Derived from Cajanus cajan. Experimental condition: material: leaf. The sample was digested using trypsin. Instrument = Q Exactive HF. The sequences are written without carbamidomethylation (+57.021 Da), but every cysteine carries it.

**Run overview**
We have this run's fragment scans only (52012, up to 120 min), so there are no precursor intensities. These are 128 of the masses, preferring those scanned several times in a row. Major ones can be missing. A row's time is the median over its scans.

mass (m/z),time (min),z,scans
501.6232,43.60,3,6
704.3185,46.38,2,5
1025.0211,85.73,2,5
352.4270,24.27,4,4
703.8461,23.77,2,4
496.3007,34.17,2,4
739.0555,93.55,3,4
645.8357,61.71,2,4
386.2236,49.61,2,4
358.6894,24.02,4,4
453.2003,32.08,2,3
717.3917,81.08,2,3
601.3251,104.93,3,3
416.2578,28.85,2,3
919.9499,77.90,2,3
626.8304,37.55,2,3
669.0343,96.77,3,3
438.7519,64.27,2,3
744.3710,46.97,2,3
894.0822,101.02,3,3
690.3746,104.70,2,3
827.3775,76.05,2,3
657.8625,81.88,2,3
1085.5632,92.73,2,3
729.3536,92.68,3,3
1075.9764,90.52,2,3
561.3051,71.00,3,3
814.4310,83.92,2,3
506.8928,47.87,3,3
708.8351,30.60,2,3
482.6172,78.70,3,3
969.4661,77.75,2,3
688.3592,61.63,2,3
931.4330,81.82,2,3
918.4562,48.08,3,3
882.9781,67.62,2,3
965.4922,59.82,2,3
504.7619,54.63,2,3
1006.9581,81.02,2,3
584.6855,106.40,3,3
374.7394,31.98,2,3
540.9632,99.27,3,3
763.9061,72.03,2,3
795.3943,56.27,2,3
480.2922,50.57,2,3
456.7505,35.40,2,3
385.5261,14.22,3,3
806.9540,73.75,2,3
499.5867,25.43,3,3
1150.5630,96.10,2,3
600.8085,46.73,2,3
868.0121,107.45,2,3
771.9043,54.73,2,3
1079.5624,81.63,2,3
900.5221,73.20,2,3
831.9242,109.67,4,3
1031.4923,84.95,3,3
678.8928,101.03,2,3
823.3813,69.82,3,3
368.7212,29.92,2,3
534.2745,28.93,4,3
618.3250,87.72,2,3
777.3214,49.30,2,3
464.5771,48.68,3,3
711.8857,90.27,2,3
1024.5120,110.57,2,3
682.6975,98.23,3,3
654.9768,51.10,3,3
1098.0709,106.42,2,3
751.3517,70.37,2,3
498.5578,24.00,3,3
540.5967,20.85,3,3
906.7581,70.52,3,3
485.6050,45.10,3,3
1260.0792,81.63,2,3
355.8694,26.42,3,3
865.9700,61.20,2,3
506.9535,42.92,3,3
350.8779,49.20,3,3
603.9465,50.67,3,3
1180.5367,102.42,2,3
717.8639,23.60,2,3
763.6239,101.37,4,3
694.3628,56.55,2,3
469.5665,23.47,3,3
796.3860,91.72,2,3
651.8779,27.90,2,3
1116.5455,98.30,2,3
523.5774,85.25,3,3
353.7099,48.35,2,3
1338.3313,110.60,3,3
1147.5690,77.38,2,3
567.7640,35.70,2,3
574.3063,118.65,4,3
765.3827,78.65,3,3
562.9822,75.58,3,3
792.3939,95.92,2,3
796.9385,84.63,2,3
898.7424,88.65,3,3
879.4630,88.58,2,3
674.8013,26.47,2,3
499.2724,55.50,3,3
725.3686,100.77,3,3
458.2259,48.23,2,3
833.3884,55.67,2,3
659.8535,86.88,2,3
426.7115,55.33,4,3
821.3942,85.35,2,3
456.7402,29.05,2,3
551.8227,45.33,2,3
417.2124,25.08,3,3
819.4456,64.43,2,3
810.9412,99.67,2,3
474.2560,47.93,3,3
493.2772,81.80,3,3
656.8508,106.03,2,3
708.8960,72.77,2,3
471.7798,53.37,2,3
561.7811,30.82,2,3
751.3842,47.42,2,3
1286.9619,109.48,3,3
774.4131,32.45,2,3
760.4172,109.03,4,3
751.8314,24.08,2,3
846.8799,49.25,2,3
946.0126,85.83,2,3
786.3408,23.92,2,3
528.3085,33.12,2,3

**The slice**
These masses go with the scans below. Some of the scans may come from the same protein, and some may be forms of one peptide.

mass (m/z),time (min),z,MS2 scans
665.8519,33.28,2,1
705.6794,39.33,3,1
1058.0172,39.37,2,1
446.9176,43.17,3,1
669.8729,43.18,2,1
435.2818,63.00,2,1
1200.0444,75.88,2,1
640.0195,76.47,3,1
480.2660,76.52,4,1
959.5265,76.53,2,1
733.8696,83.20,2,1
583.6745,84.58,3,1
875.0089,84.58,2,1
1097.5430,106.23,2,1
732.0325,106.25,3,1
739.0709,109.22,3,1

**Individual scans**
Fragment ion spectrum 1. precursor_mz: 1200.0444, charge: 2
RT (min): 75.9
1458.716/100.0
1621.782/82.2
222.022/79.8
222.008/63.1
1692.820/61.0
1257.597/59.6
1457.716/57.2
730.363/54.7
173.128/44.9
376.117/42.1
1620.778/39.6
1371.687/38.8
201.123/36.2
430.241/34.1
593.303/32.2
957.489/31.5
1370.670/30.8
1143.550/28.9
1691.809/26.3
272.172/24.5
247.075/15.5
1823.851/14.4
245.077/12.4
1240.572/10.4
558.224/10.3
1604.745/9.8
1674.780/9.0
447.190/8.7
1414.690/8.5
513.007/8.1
Matched peaks: 272.172 -> y2+ +PR | 430.241 -> y4+ +GT | 593.303 -> y5+ +Y | 730.363 -> y6+ +H | 957.489 -> y8+ +NI | 1143.550 -> y10+ +GE | 1257.597 -> y11+ +N | 1370.670 -> y12+ +I | 1457.716 -> y13+ +S | 1620.778 -> y14+ +Y | 1691.809 -> y15+ +A | 201.123 -> b2+ +TV | 447.190 -> b4+ +MD | 1240.572 -> y11-NH3+ | 1674.780 -> y15-NH3+ | 558.224 -> b5-H2O+ | 173.128 -> a2+ | 245.077 -> internal DE | 247.075 -> internal MD | 376.117 -> internal MDE | 1458.716 -> y13+ iso1 | 1621.782 -> y14+ iso1 | 1692.820 -> y15+ iso1
Match: TVMDEMAYSINGENIHYGTPR via the M+1 peak (confident)
Source protein: Glutamyl-tRNA(Gln) amidotransferase subunit A (KK1_007022, A0A151U4X2)

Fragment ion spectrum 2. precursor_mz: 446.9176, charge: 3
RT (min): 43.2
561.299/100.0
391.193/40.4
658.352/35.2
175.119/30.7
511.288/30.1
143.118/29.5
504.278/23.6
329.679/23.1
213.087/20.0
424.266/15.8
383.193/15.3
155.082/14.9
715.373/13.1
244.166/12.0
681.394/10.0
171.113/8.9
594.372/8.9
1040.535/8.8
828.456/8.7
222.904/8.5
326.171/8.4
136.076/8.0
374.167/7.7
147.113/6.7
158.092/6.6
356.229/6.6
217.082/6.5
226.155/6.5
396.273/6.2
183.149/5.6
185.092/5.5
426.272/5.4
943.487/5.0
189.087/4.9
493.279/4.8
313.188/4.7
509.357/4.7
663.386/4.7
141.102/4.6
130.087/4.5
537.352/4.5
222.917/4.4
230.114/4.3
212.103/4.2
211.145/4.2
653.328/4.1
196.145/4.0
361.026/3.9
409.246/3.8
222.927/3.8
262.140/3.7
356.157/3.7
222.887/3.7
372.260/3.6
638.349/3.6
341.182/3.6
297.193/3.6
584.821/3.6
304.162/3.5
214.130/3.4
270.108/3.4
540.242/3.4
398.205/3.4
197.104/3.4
Matched peaks: 175.119 -> y1+ +R | 304.162 -> y2+ +E | 391.193 -> y3+ +S | 504.278 -> y4+ +I | 561.299 -> y5+ +G | 658.352 -> y6+ +P | 329.679 -> y6++ | 715.373 -> y7+ +G | 828.456 -> y8+ +L | 943.487 -> y9+ +D | 1040.535 -> y10+ +P | 584.821 -> y11++ +K | 171.113 -> b2+ +AV | 511.288 -> b5+ +KPD | 681.394 -> b7+ +LG | 158.092 -> y1-NH3+ | 374.167 -> y3-NH3+ | 141.102 -> b3-H2O++ | 493.279 -> b5-H2O+ | 663.386 -> b7-H2O+ | 143.118 -> a2+ | 155.082 -> internal GP | 185.092 -> internal PD-CO | 189.087 -> internal SE-CO | 212.103 -> internal GPG | 213.087 -> internal PD | 217.082 -> internal SE | 226.155 -> internal KP | 326.171 -> internal PDL | 341.182 -> internal KPD | 383.193 -> internal PDLG
Match: AVKPDLGPGISER (confident)
Source protein: Glutamyl-tRNA(Gln) amidotransferase subunit A (KK1_007022, A0A151U4X2)

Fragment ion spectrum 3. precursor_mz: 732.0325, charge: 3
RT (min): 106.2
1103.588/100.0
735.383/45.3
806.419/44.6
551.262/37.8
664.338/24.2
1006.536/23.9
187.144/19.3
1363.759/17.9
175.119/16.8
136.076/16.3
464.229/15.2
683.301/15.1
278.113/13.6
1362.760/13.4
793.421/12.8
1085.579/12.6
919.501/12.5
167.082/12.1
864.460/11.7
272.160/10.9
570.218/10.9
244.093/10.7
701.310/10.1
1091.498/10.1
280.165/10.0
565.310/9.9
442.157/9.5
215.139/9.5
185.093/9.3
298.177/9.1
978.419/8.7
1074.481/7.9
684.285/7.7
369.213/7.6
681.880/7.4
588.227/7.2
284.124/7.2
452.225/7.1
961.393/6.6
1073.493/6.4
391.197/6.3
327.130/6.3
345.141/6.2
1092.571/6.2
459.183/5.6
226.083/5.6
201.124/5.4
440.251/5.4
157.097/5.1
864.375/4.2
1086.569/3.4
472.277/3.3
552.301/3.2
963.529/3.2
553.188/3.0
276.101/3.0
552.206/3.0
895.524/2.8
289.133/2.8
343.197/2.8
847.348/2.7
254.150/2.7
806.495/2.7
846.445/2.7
Matched peaks: 175.119 -> y1+ +R | 464.229 -> y4+ +SAM | 551.262 -> y5+ +S | 735.383 -> y7+ +AL | 806.419 -> y8+ +A | 919.501 -> y9+ +L | 1006.536 -> y10+ +S | 1103.588 -> y11+ +P | 552.301 -> y11++ | 244.093 -> b2+ +EN | 345.141 -> b3+ +T | 588.227 -> b5+ +DQ | 701.310 -> b6+ +I | 864.375 -> b7+ +Y | 978.419 -> b8+ +N | 1091.498 -> b9+ +I | 289.133 -> y2-NH3+ | 1085.579 -> y11-H2O+ | 1086.569 -> y11-NH3+ | 226.083 -> b2-H2O+ | 327.130 -> b3-H2O+ | 442.157 -> b4-H2O+ | 570.218 -> b5-H2O+ | 683.301 -> b6-H2O+ | 684.285 -> b6-NH3+ | 847.348 -> b7-NH3+ | 961.393 -> b8-NH3+ | 1073.493 -> b9-H2O+ | 1074.481 -> b9-NH3+ | 157.097 -> internal PS-CO | 167.082 -> internal PS-H2O | 185.093 -> internal PS | 201.124 -> internal SL | 278.113 -> internal YN | 280.165 -> internal IPS-H2O | 298.177 -> internal IPS | 343.197 -> internal SLAA | 369.213 -> internal PSLA | 391.197 -> internal IYN | 440.251 -> internal PSLAA | 459.183 -> internal NTDQ | 136.076 -> Imm-Y
Match: ENTDQIYNIPSLAALSSAMR (confident)
Source protein: Glutamyl-tRNA(Gln) amidotransferase subunit A (KK1_007022, A0A151U4X2)
Further peaks fit a co-eluting peptide: LASLFDQAGTVEVAEVIYNR, 3+, precursor 732.38. Ions: 272.160 -> b3+ | 452.225 -> y3+ | 565.310 -> y4+ | 793.421 -> y6+ | 864.460 -> y7+ | 963.529 -> y8+ | 1092.571 -> y9+

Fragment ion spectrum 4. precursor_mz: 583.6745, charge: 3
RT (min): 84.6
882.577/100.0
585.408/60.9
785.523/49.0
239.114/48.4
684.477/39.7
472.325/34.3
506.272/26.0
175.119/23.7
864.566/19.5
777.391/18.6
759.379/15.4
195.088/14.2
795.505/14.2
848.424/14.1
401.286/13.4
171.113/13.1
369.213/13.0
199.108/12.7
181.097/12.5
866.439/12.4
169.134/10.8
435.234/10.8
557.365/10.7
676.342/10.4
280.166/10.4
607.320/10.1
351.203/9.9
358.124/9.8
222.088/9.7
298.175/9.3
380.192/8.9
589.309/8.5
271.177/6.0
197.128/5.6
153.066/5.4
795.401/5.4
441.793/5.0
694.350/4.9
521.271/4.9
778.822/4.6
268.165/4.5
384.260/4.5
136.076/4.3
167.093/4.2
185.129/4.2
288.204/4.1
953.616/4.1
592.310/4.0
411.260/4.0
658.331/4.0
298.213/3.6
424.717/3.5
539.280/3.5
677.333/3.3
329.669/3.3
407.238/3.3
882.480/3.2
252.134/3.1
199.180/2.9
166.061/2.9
Matched peaks: 175.119 -> y1+ +R | 288.204 -> y2+ +L | 401.286 -> y3+ +L | 472.325 -> y4+ +A | 585.408 -> y5+ +L | 684.477 -> y6+ +V | 785.523 -> y7+ +T | 882.577 -> y8+ +P | 441.793 -> y8++ | 953.616 -> y9+ +A | 239.114 -> b2+ +TH | 435.234 -> b4+ +PV | 506.272 -> b5+ +A | 607.320 -> b6+ +T | 694.350 -> b7+ +S | 795.401 -> b8+ +T | 866.439 -> b9+ +A | 271.177 -> y2-NH3+ | 384.260 -> y3-NH3+ | 864.566 -> y8-H2O+ | 589.309 -> b6-H2O+ | 676.342 -> b7-H2O+ | 777.391 -> b8-H2O+ | 848.424 -> b9-H2O+ | 424.717 -> b9-H2O++ | 407.238 -> a4+ | 169.134 -> internal PV-CO | 171.113 -> internal VA | 181.097 -> internal PT-H2O | 185.129 -> internal LA | 197.128 -> internal PV | 199.108 -> internal PT | 268.165 -> internal PVA | 280.166 -> internal PTV-H2O | 298.175 -> internal PTV | 298.213 -> internal LAL | 369.213 -> internal PVAT | 411.260 -> internal PTVL
Match: THPVATSTAPTVLALLR via the M+1 peak (confident)
Source protein: Glutamyl-tRNA(Gln) amidotransferase subunit A (KK1_007022, A0A151U4X2)

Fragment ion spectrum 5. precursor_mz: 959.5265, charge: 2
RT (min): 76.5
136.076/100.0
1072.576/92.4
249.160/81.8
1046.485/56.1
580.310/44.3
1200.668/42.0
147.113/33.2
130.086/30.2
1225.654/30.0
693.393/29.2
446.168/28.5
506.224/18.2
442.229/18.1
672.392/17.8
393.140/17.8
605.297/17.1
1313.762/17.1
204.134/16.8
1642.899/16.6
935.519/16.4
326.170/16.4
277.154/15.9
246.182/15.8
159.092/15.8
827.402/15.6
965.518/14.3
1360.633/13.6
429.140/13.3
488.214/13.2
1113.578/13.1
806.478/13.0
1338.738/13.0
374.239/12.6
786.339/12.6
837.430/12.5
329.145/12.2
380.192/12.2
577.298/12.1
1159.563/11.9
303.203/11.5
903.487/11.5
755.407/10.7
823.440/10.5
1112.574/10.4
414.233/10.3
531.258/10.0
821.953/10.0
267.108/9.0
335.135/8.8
Matched peaks: 147.113 -> y1+ +K | 246.182 -> y2+ +V | 580.310 -> y5+ +GNY | 693.393 -> y6+ +L | 806.478 -> y7+ +I | 935.519 -> y8+ +E | 1072.576 -> y9+ +H | 1200.668 -> y10+ +K | 1313.762 -> y11+ +L | 277.154 -> b2+ +LY | 506.224 -> b5+ +GGD | 605.297 -> b6+ +V | 1112.574 -> b10+ | 1225.654 -> b11+ +I | 1338.738 -> b12+ +L | 755.407 -> b14++ +GN | 130.086 -> y1-NH3+ | 488.214 -> b5-H2O+ | 965.518 -> b9-H2O+ | 249.160 -> a2+ | 577.298 -> a6+ | 267.108 -> internal HE | 329.145 -> internal GGDV | 335.135 -> internal GNY | 380.192 -> internal HEI | 393.140 -> internal YGGD | 136.076 -> Imm-Y | 1113.578 -> b10+ iso1
Match: LYGGDVLKHEILGNYVK (confident)
Source protein: Glutamyl-tRNA(Gln) amidotransferase subunit A (KK1_007022, A0A151U4X2)

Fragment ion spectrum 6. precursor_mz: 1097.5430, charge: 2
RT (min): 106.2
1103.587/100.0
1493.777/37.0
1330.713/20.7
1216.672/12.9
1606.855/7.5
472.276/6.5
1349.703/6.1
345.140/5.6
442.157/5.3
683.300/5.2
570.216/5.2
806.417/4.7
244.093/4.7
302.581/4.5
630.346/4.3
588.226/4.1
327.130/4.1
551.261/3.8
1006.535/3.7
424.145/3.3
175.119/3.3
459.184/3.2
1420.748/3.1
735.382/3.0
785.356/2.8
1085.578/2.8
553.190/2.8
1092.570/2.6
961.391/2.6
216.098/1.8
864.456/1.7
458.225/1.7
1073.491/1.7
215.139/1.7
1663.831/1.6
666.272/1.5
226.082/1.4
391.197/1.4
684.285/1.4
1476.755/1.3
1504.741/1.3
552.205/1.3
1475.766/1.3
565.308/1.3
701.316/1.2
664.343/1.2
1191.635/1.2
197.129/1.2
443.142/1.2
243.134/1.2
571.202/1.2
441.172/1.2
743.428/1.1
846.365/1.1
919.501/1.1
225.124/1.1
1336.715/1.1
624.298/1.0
Same neutral mass as scan 3, in a different charge state and at about the same time. Recurring here: scan 3's b6+, y1+, y5+, y7+, y8+, y9+, y10+ and y11+.
Matched peaks: 175.119 -> y1+ +R | 551.261 -> y5+ | 664.343 -> y6+ +L | 735.382 -> y7+ +A | 806.417 -> y8+ +A | 919.501 -> y9+ +L | 1006.535 -> y10+ +S | 1103.587 -> y11+ +P | 1216.672 -> y12+ +I | 1330.713 -> y13+ +N | 1493.777 -> y14+ +Y | 1606.855 -> y15+ +I | 244.093 -> b2+ +EN | 345.140 -> b3+ +T | 588.226 -> b5+ +DQ | 701.316 -> b6+ +I | 1085.578 -> y11-H2O+ | 1475.766 -> y14-H2O+ | 1476.755 -> y14-NH3+ | 226.082 -> b2-H2O+ | 327.130 -> b3-H2O+ | 442.157 -> b4-H2O+ | 443.142 -> b4-NH3+ | 570.216 -> b5-H2O+ | 571.202 -> b5-NH3+ | 683.300 -> b6-H2O+ | 684.285 -> b6-NH3+ | 846.365 -> b7-H2O+ | 961.391 -> b8-NH3+ | 1073.491 -> b9-H2O+ | 216.098 -> a2+ | 391.197 -> internal IYN | 458.225 -> internal TDQI | 459.184 -> internal NTDQ
Match: ENTDQIYNIPSLAALSSAMR (confident)
Source protein: Glutamyl-tRNA(Gln) amidotransferase subunit A (KK1_007022, A0A151U4X2)
Further peaks fit a co-eluting peptide: LASLFDQAGTVEVAEVIYNR, 2+, precursor 1098.07. Ions: 565.308 -> y4+ | 864.456 -> y7+ | 1092.570 -> y9+ | 1191.635 -> y10+ | 1349.703 -> y12+ | 1420.748 -> y13+ | 1663.831 -> y15+

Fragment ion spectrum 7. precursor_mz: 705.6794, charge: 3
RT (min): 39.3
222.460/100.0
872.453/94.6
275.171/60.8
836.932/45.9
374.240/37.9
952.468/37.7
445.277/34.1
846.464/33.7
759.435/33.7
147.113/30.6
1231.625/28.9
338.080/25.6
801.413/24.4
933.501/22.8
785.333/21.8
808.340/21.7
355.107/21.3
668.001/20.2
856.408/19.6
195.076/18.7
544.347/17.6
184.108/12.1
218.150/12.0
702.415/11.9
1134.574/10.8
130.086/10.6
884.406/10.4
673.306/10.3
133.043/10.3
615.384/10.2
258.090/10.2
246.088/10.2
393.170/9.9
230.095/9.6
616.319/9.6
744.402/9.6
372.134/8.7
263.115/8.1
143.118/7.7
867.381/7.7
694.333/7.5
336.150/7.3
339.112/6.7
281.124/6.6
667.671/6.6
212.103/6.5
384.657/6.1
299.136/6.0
Matched peaks: 147.113 -> y1+ +K | 218.150 -> y2+ +A | 275.171 -> y3+ +G | 374.240 -> y4+ +V | 445.277 -> y5+ +A | 544.347 -> y6+ +V | 615.384 -> y7+ +A | 702.415 -> y8+ +S | 759.435 -> y9+ +G | 846.464 -> y10+ +S | 933.501 -> y11+ +S | 1134.574 -> y14+ +GGS | 1231.625 -> y15+ +P | 616.319 -> y15++ | 801.413 -> y18++ +DRV | 836.932 -> y19++ +A | 872.453 -> y20++ +A | 952.468 -> y21++ +C | 212.103 -> b2+ +NP | 372.134 -> b3+ +C | 785.333 -> b7+ | 393.170 -> b7++ | 884.406 -> b8+ +V | 130.086 -> y1-NH3+ | 195.076 -> b2-NH3+ | 355.107 -> b3-NH3+ | 384.657 -> b7-NH3++ | 867.381 -> b8-NH3+ | 184.108 -> a2+ | 856.408 -> a8+ | 230.095 -> internal PC-CO | 258.090 -> internal PC | 299.136 -> internal PGGS | 133.043 -> Imm-C(cam)
Match: NPCAADRVPGGSSSGSAVAVGAK (confident)
Source protein: Glutamyl-tRNA(Gln) amidotransferase subunit A (KK1_007022, A0A151U4X2)

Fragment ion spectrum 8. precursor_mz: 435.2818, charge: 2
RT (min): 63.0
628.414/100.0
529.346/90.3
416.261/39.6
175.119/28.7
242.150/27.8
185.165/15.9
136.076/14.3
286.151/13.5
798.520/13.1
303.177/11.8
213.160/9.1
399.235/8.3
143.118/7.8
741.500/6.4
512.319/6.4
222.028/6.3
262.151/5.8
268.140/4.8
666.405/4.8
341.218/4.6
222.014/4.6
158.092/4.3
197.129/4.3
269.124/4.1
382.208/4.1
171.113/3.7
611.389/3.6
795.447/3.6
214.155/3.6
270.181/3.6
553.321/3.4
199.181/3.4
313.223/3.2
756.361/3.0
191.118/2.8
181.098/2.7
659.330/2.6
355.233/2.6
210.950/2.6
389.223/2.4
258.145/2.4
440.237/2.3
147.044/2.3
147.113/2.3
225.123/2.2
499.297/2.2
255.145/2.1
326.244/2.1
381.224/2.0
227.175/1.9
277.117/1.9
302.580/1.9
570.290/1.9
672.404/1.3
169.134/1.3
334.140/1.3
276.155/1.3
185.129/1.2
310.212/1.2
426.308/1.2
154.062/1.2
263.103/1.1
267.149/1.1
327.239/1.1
Matched peaks: 175.119 -> y1+ +R | 303.177 -> y2+ +Q | 416.261 -> y3+ +L | 529.346 -> y4+ +L | 628.414 -> y5+ +V | 741.500 -> y6+ +I | 798.520 -> y7+ +G | 242.150 -> b3+ +AGI | 341.218 -> b4+ +V | 158.092 -> y1-NH3+ | 286.151 -> y2-NH3+ | 399.235 -> y3-NH3+ | 512.319 -> y4-NH3+ | 611.389 -> y5-NH3+ | 214.155 -> a3+ | 313.223 -> a4+ | 143.118 -> internal GI-CO | 171.113 -> internal GI | 185.165 -> internal IV-CO | 199.181 -> internal LL-CO | 213.160 -> internal IV | 227.175 -> internal LL | 270.181 -> internal GIV | 326.244 -> internal IVL | 355.233 -> internal LLQ
Match: AGIVLLQR (confident)
Source protein: Uncharacterized protein (KK1_039572, A0A151R933)

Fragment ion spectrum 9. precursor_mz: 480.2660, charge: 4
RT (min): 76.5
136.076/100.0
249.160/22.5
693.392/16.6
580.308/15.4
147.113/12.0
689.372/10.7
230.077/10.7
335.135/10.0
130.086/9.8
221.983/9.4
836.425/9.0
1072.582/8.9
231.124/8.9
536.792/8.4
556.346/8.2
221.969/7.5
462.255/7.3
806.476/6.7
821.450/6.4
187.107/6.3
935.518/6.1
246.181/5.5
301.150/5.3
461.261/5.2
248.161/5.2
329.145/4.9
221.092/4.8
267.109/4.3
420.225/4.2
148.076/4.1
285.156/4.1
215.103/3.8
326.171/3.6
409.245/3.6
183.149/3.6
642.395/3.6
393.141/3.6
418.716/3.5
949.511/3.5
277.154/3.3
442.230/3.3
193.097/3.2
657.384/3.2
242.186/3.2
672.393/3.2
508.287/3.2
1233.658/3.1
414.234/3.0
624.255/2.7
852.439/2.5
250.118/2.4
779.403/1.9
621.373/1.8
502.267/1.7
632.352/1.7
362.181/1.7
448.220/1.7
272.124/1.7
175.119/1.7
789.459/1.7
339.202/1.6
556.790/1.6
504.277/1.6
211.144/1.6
The same neutral mass as scan 5, in a different charge state and at about the same time. Recurring here: that scan's b2+, y1+, y2+, y5+, y6+, y7+, y8+ and y9+.
Matched peaks: 147.113 -> y1+ +K | 246.181 -> y2+ +V | 409.245 -> y3+ +Y | 580.308 -> y5+ +GN | 693.392 -> y6+ +L | 806.476 -> y7+ +I | 935.518 -> y8+ +E | 1072.582 -> y9+ +H | 536.792 -> y9++ | 657.384 -> y11++ +LK | 821.450 -> y15++ | 277.154 -> b2+ +LY | 556.790 -> b10++ | 130.086 -> y1-NH3+ | 689.372 -> b13-H2O++ | 249.160 -> a2+ | 187.107 -> internal DV-CO | 193.097 -> internal YG-CO | 215.103 -> internal DV | 221.092 -> internal YG | 230.077 -> internal GGD | 242.186 -> internal LK | 267.109 -> internal HE | 272.124 -> internal GDV | 285.156 -> internal LGN | 329.145 -> internal GGDV | 335.135 -> internal GNY | 393.141 -> internal YGGD | 448.220 -> internal LGNY | 508.287 -> internal LKHE | 136.076 -> Imm-Y
Match: LYGGDVLKHEILGNYVK (confident)
Source protein: Glutamyl-tRNA(Gln) amidotransferase subunit A (KK1_007022, A0A151U4X2)

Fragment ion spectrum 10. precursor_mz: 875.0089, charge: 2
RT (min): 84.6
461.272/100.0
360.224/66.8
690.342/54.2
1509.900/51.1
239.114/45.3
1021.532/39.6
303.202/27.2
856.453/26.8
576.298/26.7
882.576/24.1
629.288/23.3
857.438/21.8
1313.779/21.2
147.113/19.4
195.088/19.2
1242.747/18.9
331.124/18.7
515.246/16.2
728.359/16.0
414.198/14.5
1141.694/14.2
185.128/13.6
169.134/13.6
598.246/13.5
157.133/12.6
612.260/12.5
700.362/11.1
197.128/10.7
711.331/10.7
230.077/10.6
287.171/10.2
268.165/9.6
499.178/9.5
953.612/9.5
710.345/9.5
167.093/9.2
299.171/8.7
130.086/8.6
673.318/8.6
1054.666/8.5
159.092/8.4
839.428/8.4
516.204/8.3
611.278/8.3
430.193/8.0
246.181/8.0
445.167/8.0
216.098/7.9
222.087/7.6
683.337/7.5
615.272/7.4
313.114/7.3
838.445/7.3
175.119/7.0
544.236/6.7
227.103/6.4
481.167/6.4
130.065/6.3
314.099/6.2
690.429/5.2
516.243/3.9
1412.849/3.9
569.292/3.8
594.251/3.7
Matched peaks: 175.119 -> y1+ +R | 882.576 -> y8+ | 953.612 -> y9+ +A | 1054.666 -> y10+ +T | 1141.694 -> y11+ +S | 1242.747 -> y12+ +T | 1313.779 -> y13+ +A | 1412.849 -> y14+ +V | 1509.900 -> y15+ +P | 239.114 -> b2+ +TH
Match: THPVATSTAPTVLALLR via the M+1 peak (confident)
Source protein: Glutamyl-tRNA(Gln) amidotransferase subunit A (KK1_007022, A0A151U4X2)

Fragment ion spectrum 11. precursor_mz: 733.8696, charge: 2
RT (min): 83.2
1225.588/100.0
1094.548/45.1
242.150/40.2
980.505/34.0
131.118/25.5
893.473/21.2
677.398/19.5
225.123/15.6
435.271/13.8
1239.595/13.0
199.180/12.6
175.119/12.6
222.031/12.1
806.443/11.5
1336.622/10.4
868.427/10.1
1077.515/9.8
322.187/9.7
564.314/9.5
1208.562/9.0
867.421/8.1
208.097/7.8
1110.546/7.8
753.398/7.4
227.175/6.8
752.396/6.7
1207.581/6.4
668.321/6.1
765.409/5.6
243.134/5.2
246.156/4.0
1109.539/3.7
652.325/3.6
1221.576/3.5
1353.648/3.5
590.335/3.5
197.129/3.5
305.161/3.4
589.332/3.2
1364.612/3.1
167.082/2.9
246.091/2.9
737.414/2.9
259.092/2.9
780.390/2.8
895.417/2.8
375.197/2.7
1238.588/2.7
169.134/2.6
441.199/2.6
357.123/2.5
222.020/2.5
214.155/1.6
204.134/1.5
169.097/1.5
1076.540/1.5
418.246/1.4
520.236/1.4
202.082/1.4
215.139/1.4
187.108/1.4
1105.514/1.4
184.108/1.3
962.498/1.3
Matched peaks: 175.119 -> y1+ +R | 322.187 -> y2+ +F | 435.271 -> y3+ +I | 564.314 -> y4+ +E | 677.398 -> y5+ +L | 806.443 -> y6+ +E | 893.473 -> y7+ +S | 980.505 -> y8+ +S | 1094.548 -> y9+ +N | 1225.588 -> y10+ +M | 1353.648 -> y11+ +Q | 242.150 -> b2+ +LQ | 305.161 -> y2-NH3+ | 418.246 -> y3-NH3+ | 962.498 -> y8-H2O+ | 1076.540 -> y9-H2O+ | 1077.515 -> y9-NH3+ | 1207.581 -> y10-H2O+ | 1208.562 -> y10-NH3+ | 1336.622 -> y11-NH3+ | 668.321 -> y11-H2O++ | 225.123 -> b2-NH3+ | 214.155 -> a2+ | 202.082 -> internal NS | 215.139 -> internal EL-CO | 243.134 -> internal EL | 246.091 -> internal MN
Match: LQMNSSELEIFR (confident)
Source protein: Glutamyl-tRNA(Gln) amidotransferase subunit A (KK1_007022, A0A151U4X2)
Further peaks fit a co-eluting peptide: LLEELDYTLEAR, 2+, precursor 732.88. Ions: 227.175 -> b2+ | 246.156 -> y2+ | 375.197 -> y3+ | 589.332 -> y5+ | 752.396 -> y6+ | 867.421 -> y7+ | 1238.588 -> y10+

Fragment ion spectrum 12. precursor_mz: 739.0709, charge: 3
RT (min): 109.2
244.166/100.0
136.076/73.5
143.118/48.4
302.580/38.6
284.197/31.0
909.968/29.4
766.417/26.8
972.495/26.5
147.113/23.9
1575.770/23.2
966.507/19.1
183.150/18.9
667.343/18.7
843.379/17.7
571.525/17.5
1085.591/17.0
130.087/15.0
Matched peaks: 147.113 -> y1+ +K | 244.166 -> y2+ +P | 667.343 -> y5+ +FFE | 766.417 -> y6+ +V | 909.968 -> y15++ | 966.507 -> y16++ +L | 284.197 -> b3+ +GLL | 130.087 -> y1-NH3+ | 143.118 -> a2+
Match: GLLLSCIRDPNPIVFFEPK (fairly confident)
Source protein: 3-methyl-2-oxobutanoate dehydrogenase (2-methylpropanoyl-transferring) (KK1_020938, A0A151UBI7)

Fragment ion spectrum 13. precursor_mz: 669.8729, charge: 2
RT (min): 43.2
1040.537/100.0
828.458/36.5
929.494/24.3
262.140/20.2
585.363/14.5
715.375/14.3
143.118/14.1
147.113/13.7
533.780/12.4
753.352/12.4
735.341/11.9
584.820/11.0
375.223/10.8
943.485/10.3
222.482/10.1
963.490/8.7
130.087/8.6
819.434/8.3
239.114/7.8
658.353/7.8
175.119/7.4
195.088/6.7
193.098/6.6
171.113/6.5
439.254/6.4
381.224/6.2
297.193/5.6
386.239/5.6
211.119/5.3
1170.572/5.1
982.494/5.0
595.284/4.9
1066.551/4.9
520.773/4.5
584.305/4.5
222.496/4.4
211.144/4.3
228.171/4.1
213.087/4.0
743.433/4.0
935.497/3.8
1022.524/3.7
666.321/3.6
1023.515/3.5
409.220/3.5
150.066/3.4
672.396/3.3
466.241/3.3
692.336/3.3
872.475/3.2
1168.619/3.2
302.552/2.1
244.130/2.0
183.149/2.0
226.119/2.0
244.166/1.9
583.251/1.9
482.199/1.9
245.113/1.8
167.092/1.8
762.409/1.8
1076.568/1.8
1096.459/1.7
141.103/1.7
The same neutral mass as scan 2, at another charge and at about the same time. Shared peaks include scan 2's b2+, y1+, y6+, y7+, y8+, y9+, y10+ and y11++.
Matched peaks: 175.119 -> y1+ +R | 658.353 -> y6+ | 715.375 -> y7+ +G | 828.458 -> y8+ +L | 943.485 -> y9+ +D | 1040.537 -> y10+ +P | 520.773 -> y10++ | 584.820 -> y11++ +K | 171.113 -> b2+ +AV | 1022.524 -> y10-H2O+ | 1023.515 -> y10-NH3+ | 143.118 -> a2+ | 213.087 -> internal PD | 228.171 -> internal VK
Match: AVKPDLGPGISER (confident)
Source protein: Glutamyl-tRNA(Gln) amidotransferase subunit A (KK1_007022, A0A151U4X2)
Further peaks fit a co-eluting peptide: GITHGEASPLLDK, 2+, precursor 669.36. Ions: 147.113 -> y1+ | 262.140 -> y2+ | 375.223 -> y3+ | 409.220 -> b4+ | 466.241 -> b5+ | 585.363 -> y5+ | 595.284 -> b6+ | 666.321 -> b7+ | 672.396 -> y6+ | 743.433 -> y7+ | 753.352 -> b8+ | 872.475 -> y8+ | 929.494 -> y9+ | 963.490 -> b10+ | 1066.551 -> y10+ | 1076.568 -> b11+

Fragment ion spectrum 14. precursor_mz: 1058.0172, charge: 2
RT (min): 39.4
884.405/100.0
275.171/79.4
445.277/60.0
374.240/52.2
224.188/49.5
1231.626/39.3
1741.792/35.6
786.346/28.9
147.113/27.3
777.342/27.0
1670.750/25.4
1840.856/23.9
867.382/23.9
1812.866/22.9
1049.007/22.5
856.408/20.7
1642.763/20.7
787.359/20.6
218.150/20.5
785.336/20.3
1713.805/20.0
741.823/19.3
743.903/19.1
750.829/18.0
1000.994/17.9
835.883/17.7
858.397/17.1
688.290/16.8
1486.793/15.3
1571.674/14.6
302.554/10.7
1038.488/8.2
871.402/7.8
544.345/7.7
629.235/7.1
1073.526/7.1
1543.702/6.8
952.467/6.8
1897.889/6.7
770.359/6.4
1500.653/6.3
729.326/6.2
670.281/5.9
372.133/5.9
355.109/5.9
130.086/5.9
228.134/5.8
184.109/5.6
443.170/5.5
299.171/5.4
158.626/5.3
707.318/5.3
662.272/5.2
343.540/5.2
The same neutral mass as scan 7, at another charge and at about the same time. Recurring here: that scan's y1+, y2+, y3+, y4+, y5+, y6+, y15+ and y21++.
Matched peaks: 147.113 -> y1+ +K | 218.150 -> y2+ +A | 275.171 -> y3+ +G | 374.240 -> y4+ +V | 445.277 -> y5+ +A | 544.345 -> y6+ +V | 1231.626 -> y15+ | 1486.793 -> y17+ +RV | 743.903 -> y17++ | 952.467 -> y21++ | 1000.994 -> y22++ +P | 372.133 -> b3+ +NPC | 443.170 -> b4+ +A | 629.235 -> b6+ +AD | 785.336 -> b7+ +R | 884.405 -> b8+ +V | 707.318 -> b15++ | 1500.653 -> b16+ +S | 750.829 -> b16++ | 1571.674 -> b17+ +A | 786.346 -> b17++ | 1670.750 -> b18+ +V | 835.883 -> b18++ | 1741.792 -> b19+ +A | 871.402 -> b19++ | 1840.856 -> b20+ +V | 1897.889 -> b21+ +G | 130.086 -> y1-NH3+ | 355.109 -> b3-NH3+ | 867.382 -> b8-NH3+ | 670.281 -> b14-NH3++ | 741.823 -> b16-H2O++ | 777.342 -> b17-H2O++ | 184.109 -> a2+ | 856.408 -> a8+ | 1642.763 -> a18+ | 1713.805 -> a19+ | 1812.866 -> a20+ | 1049.007 -> precursor-H2O++ | 228.134 -> internal AVG | 299.171 -> internal AVGA
Match: NPCAADRVPGGSSSGSAVAVGAK (confident)
Source protein: Glutamyl-tRNA(Gln) amidotransferase subunit A (KK1_007022, A0A151U4X2)

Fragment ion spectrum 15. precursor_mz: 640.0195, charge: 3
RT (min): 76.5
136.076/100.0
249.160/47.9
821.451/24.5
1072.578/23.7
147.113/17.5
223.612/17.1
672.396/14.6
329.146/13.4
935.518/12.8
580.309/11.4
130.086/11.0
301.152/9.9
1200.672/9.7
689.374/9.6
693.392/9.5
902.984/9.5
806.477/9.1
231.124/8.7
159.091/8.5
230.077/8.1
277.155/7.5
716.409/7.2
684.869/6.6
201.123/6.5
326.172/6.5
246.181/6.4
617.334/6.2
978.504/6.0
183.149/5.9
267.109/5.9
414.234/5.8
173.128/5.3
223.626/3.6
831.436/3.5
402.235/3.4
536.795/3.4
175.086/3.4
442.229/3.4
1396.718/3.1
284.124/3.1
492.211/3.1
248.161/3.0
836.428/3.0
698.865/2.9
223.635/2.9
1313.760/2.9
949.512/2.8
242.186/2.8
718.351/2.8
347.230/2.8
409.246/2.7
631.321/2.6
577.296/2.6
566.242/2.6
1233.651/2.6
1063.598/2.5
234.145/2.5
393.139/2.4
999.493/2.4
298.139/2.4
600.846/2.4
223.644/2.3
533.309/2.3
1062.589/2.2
Same neutral mass as scan 9, in a different charge state and at about the same time. Shared peaks include that scan's y3+, y5+, y6+, y7+, y8+, y9+, y9++ and y15++.
Matched peaks: 147.113 -> y1+ +K | 246.181 -> y2+ +V | 409.246 -> y3+ +Y | 580.309 -> y5+ +GN | 693.392 -> y6+ +L | 806.477 -> y7+ +I | 935.518 -> y8+ +E | 1072.578 -> y9+ +H | 536.795 -> y9++ | 1200.672 -> y10+ +K | 600.846 -> y10++ | 1313.760 -> y11+ +L | 821.451 -> y15++ | 902.984 -> y16++ +Y | 277.155 -> b2+ +LY | 130.086 -> y1-NH3+ | 689.374 -> b13-H2O++ | 249.160 -> a2+ | 230.077 -> internal GGD | 242.186 -> internal LK | 267.109 -> internal HE | 329.146 -> internal GGDV | 393.139 -> internal YGGD | 136.076 -> Imm-Y
Match: LYGGDVLKHEILGNYVK (confident)
Source protein: Glutamyl-tRNA(Gln) amidotransferase subunit A (KK1_007022, A0A151U4X2)

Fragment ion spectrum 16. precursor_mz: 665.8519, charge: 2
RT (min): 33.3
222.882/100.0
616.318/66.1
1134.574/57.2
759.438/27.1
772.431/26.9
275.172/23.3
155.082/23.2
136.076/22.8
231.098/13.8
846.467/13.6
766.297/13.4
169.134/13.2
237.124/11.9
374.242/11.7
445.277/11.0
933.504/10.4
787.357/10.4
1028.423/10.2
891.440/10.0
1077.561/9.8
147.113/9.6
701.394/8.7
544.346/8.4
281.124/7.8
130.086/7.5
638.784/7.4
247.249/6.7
Relative to scan 7, this peptide measures about 784.33 Da lighter. Recurring here: that scan's y4+, y5+, y6+, y9+, y10+, y11+, y14+ and y15++.
Matched peaks: 147.113 -> y1+ +K | 275.172 -> y3+ +GA | 374.242 -> y4+ +V | 445.277 -> y5+ +A | 544.346 -> y6+ +V | 759.438 -> y9+ +GSA | 846.467 -> y10+ +S | 933.504 -> y11+ +S | 1077.561 -> y13+ +GS | 1134.574 -> y14+ +G | 616.318 -> y15++ +P | 787.357 -> b10+ | 130.086 -> y1-NH3+ | 169.134 -> a2+ | 155.082 -> internal PG
Match: VPGGSSSGSAVAVGAK (confident)
Source protein: Glutamyl-tRNA(Gln) amidotransferase subunit A (KK1_007022, A0A151U4X2)

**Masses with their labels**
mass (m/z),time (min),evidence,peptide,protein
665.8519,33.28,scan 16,VPGGSSSGSAVAVGAK,Glutamyl-tRNA(Gln) amidotransferase subunit A (A0A151U4X2)
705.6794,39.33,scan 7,NPCAADRVPGGSSSGSAVAVGAK,Glutamyl-tRNA(Gln) amidotransferase subunit A (A0A151U4X2)
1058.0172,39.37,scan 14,NPCAADRVPGGSSSGSAVAVGAK,Glutamyl-tRNA(Gln) amidotransferase subunit A (A0A151U4X2)
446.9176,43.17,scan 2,AVKPDLGPGISER,Glutamyl-tRNA(Gln) amidotransferase subunit A (A0A151U4X2)
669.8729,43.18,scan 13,AVKPDLGPGISER,Glutamyl-tRNA(Gln) amidotransferase subunit A (A0A151U4X2)
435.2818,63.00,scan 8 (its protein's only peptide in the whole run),AGIVLLQR,Uncharacterized protein (A0A151R933) (rests on one peptide)
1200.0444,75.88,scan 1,TVMDEMAYSINGENIHYGTPR via the M+1 peak,Glutamyl-tRNA(Gln) amidotransferase subunit A (A0A151U4X2)
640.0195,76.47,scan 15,LYGGDVLKHEILGNYVK,Glutamyl-tRNA(Gln) amidotransferase subunit A (A0A151U4X2)
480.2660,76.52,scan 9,LYGGDVLKHEILGNYVK,Glutamyl-tRNA(Gln) amidotransferase subunit A (A0A151U4X2)
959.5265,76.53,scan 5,LYGGDVLKHEILGNYVK,Glutamyl-tRNA(Gln) amidotransferase subunit A (A0A151U4X2)
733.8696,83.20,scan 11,LQMNSSELEIFR,Glutamyl-tRNA(Gln) amidotransferase subunit A (A0A151U4X2)
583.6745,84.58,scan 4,THPVATSTAPTVLALLR via the M+1 peak,Glutamyl-tRNA(Gln) amidotransferase subunit A (A0A151U4X2)
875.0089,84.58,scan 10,THPVATSTAPTVLALLR via the M+1 peak,Glutamyl-tRNA(Gln) amidotransferase subunit A (A0A151U4X2)
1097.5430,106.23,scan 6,ENTDQIYNIPSLAALSSAMR,Glutamyl-tRNA(Gln) amidotransferase subunit A (A0A151U4X2)
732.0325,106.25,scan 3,ENTDQIYNIPSLAALSSAMR,Glutamyl-tRNA(Gln) amidotransferase subunit A (A0A151U4X2)
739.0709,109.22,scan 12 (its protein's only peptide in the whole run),GLLLSCIRDPNPIVFFEPK,3-methyl-2-oxobutanoate dehydrogenase (2-methylpropanoyl-transferring) (A0A151UBI7) (rests on one peptide)

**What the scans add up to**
- Scans 1, 2, 3, 4, 5, 6, 7, 9, 10, 11, 13, 14, 15 and 16: 8 peptides of Glutamyl-tRNA(Gln) amidotransferase subunit A (KK1_007022, A0A151U4X2). These scans cover residues 54-70, 79-122, 229-245, 258-277, 294-306 and 354-365 of its 422 residues.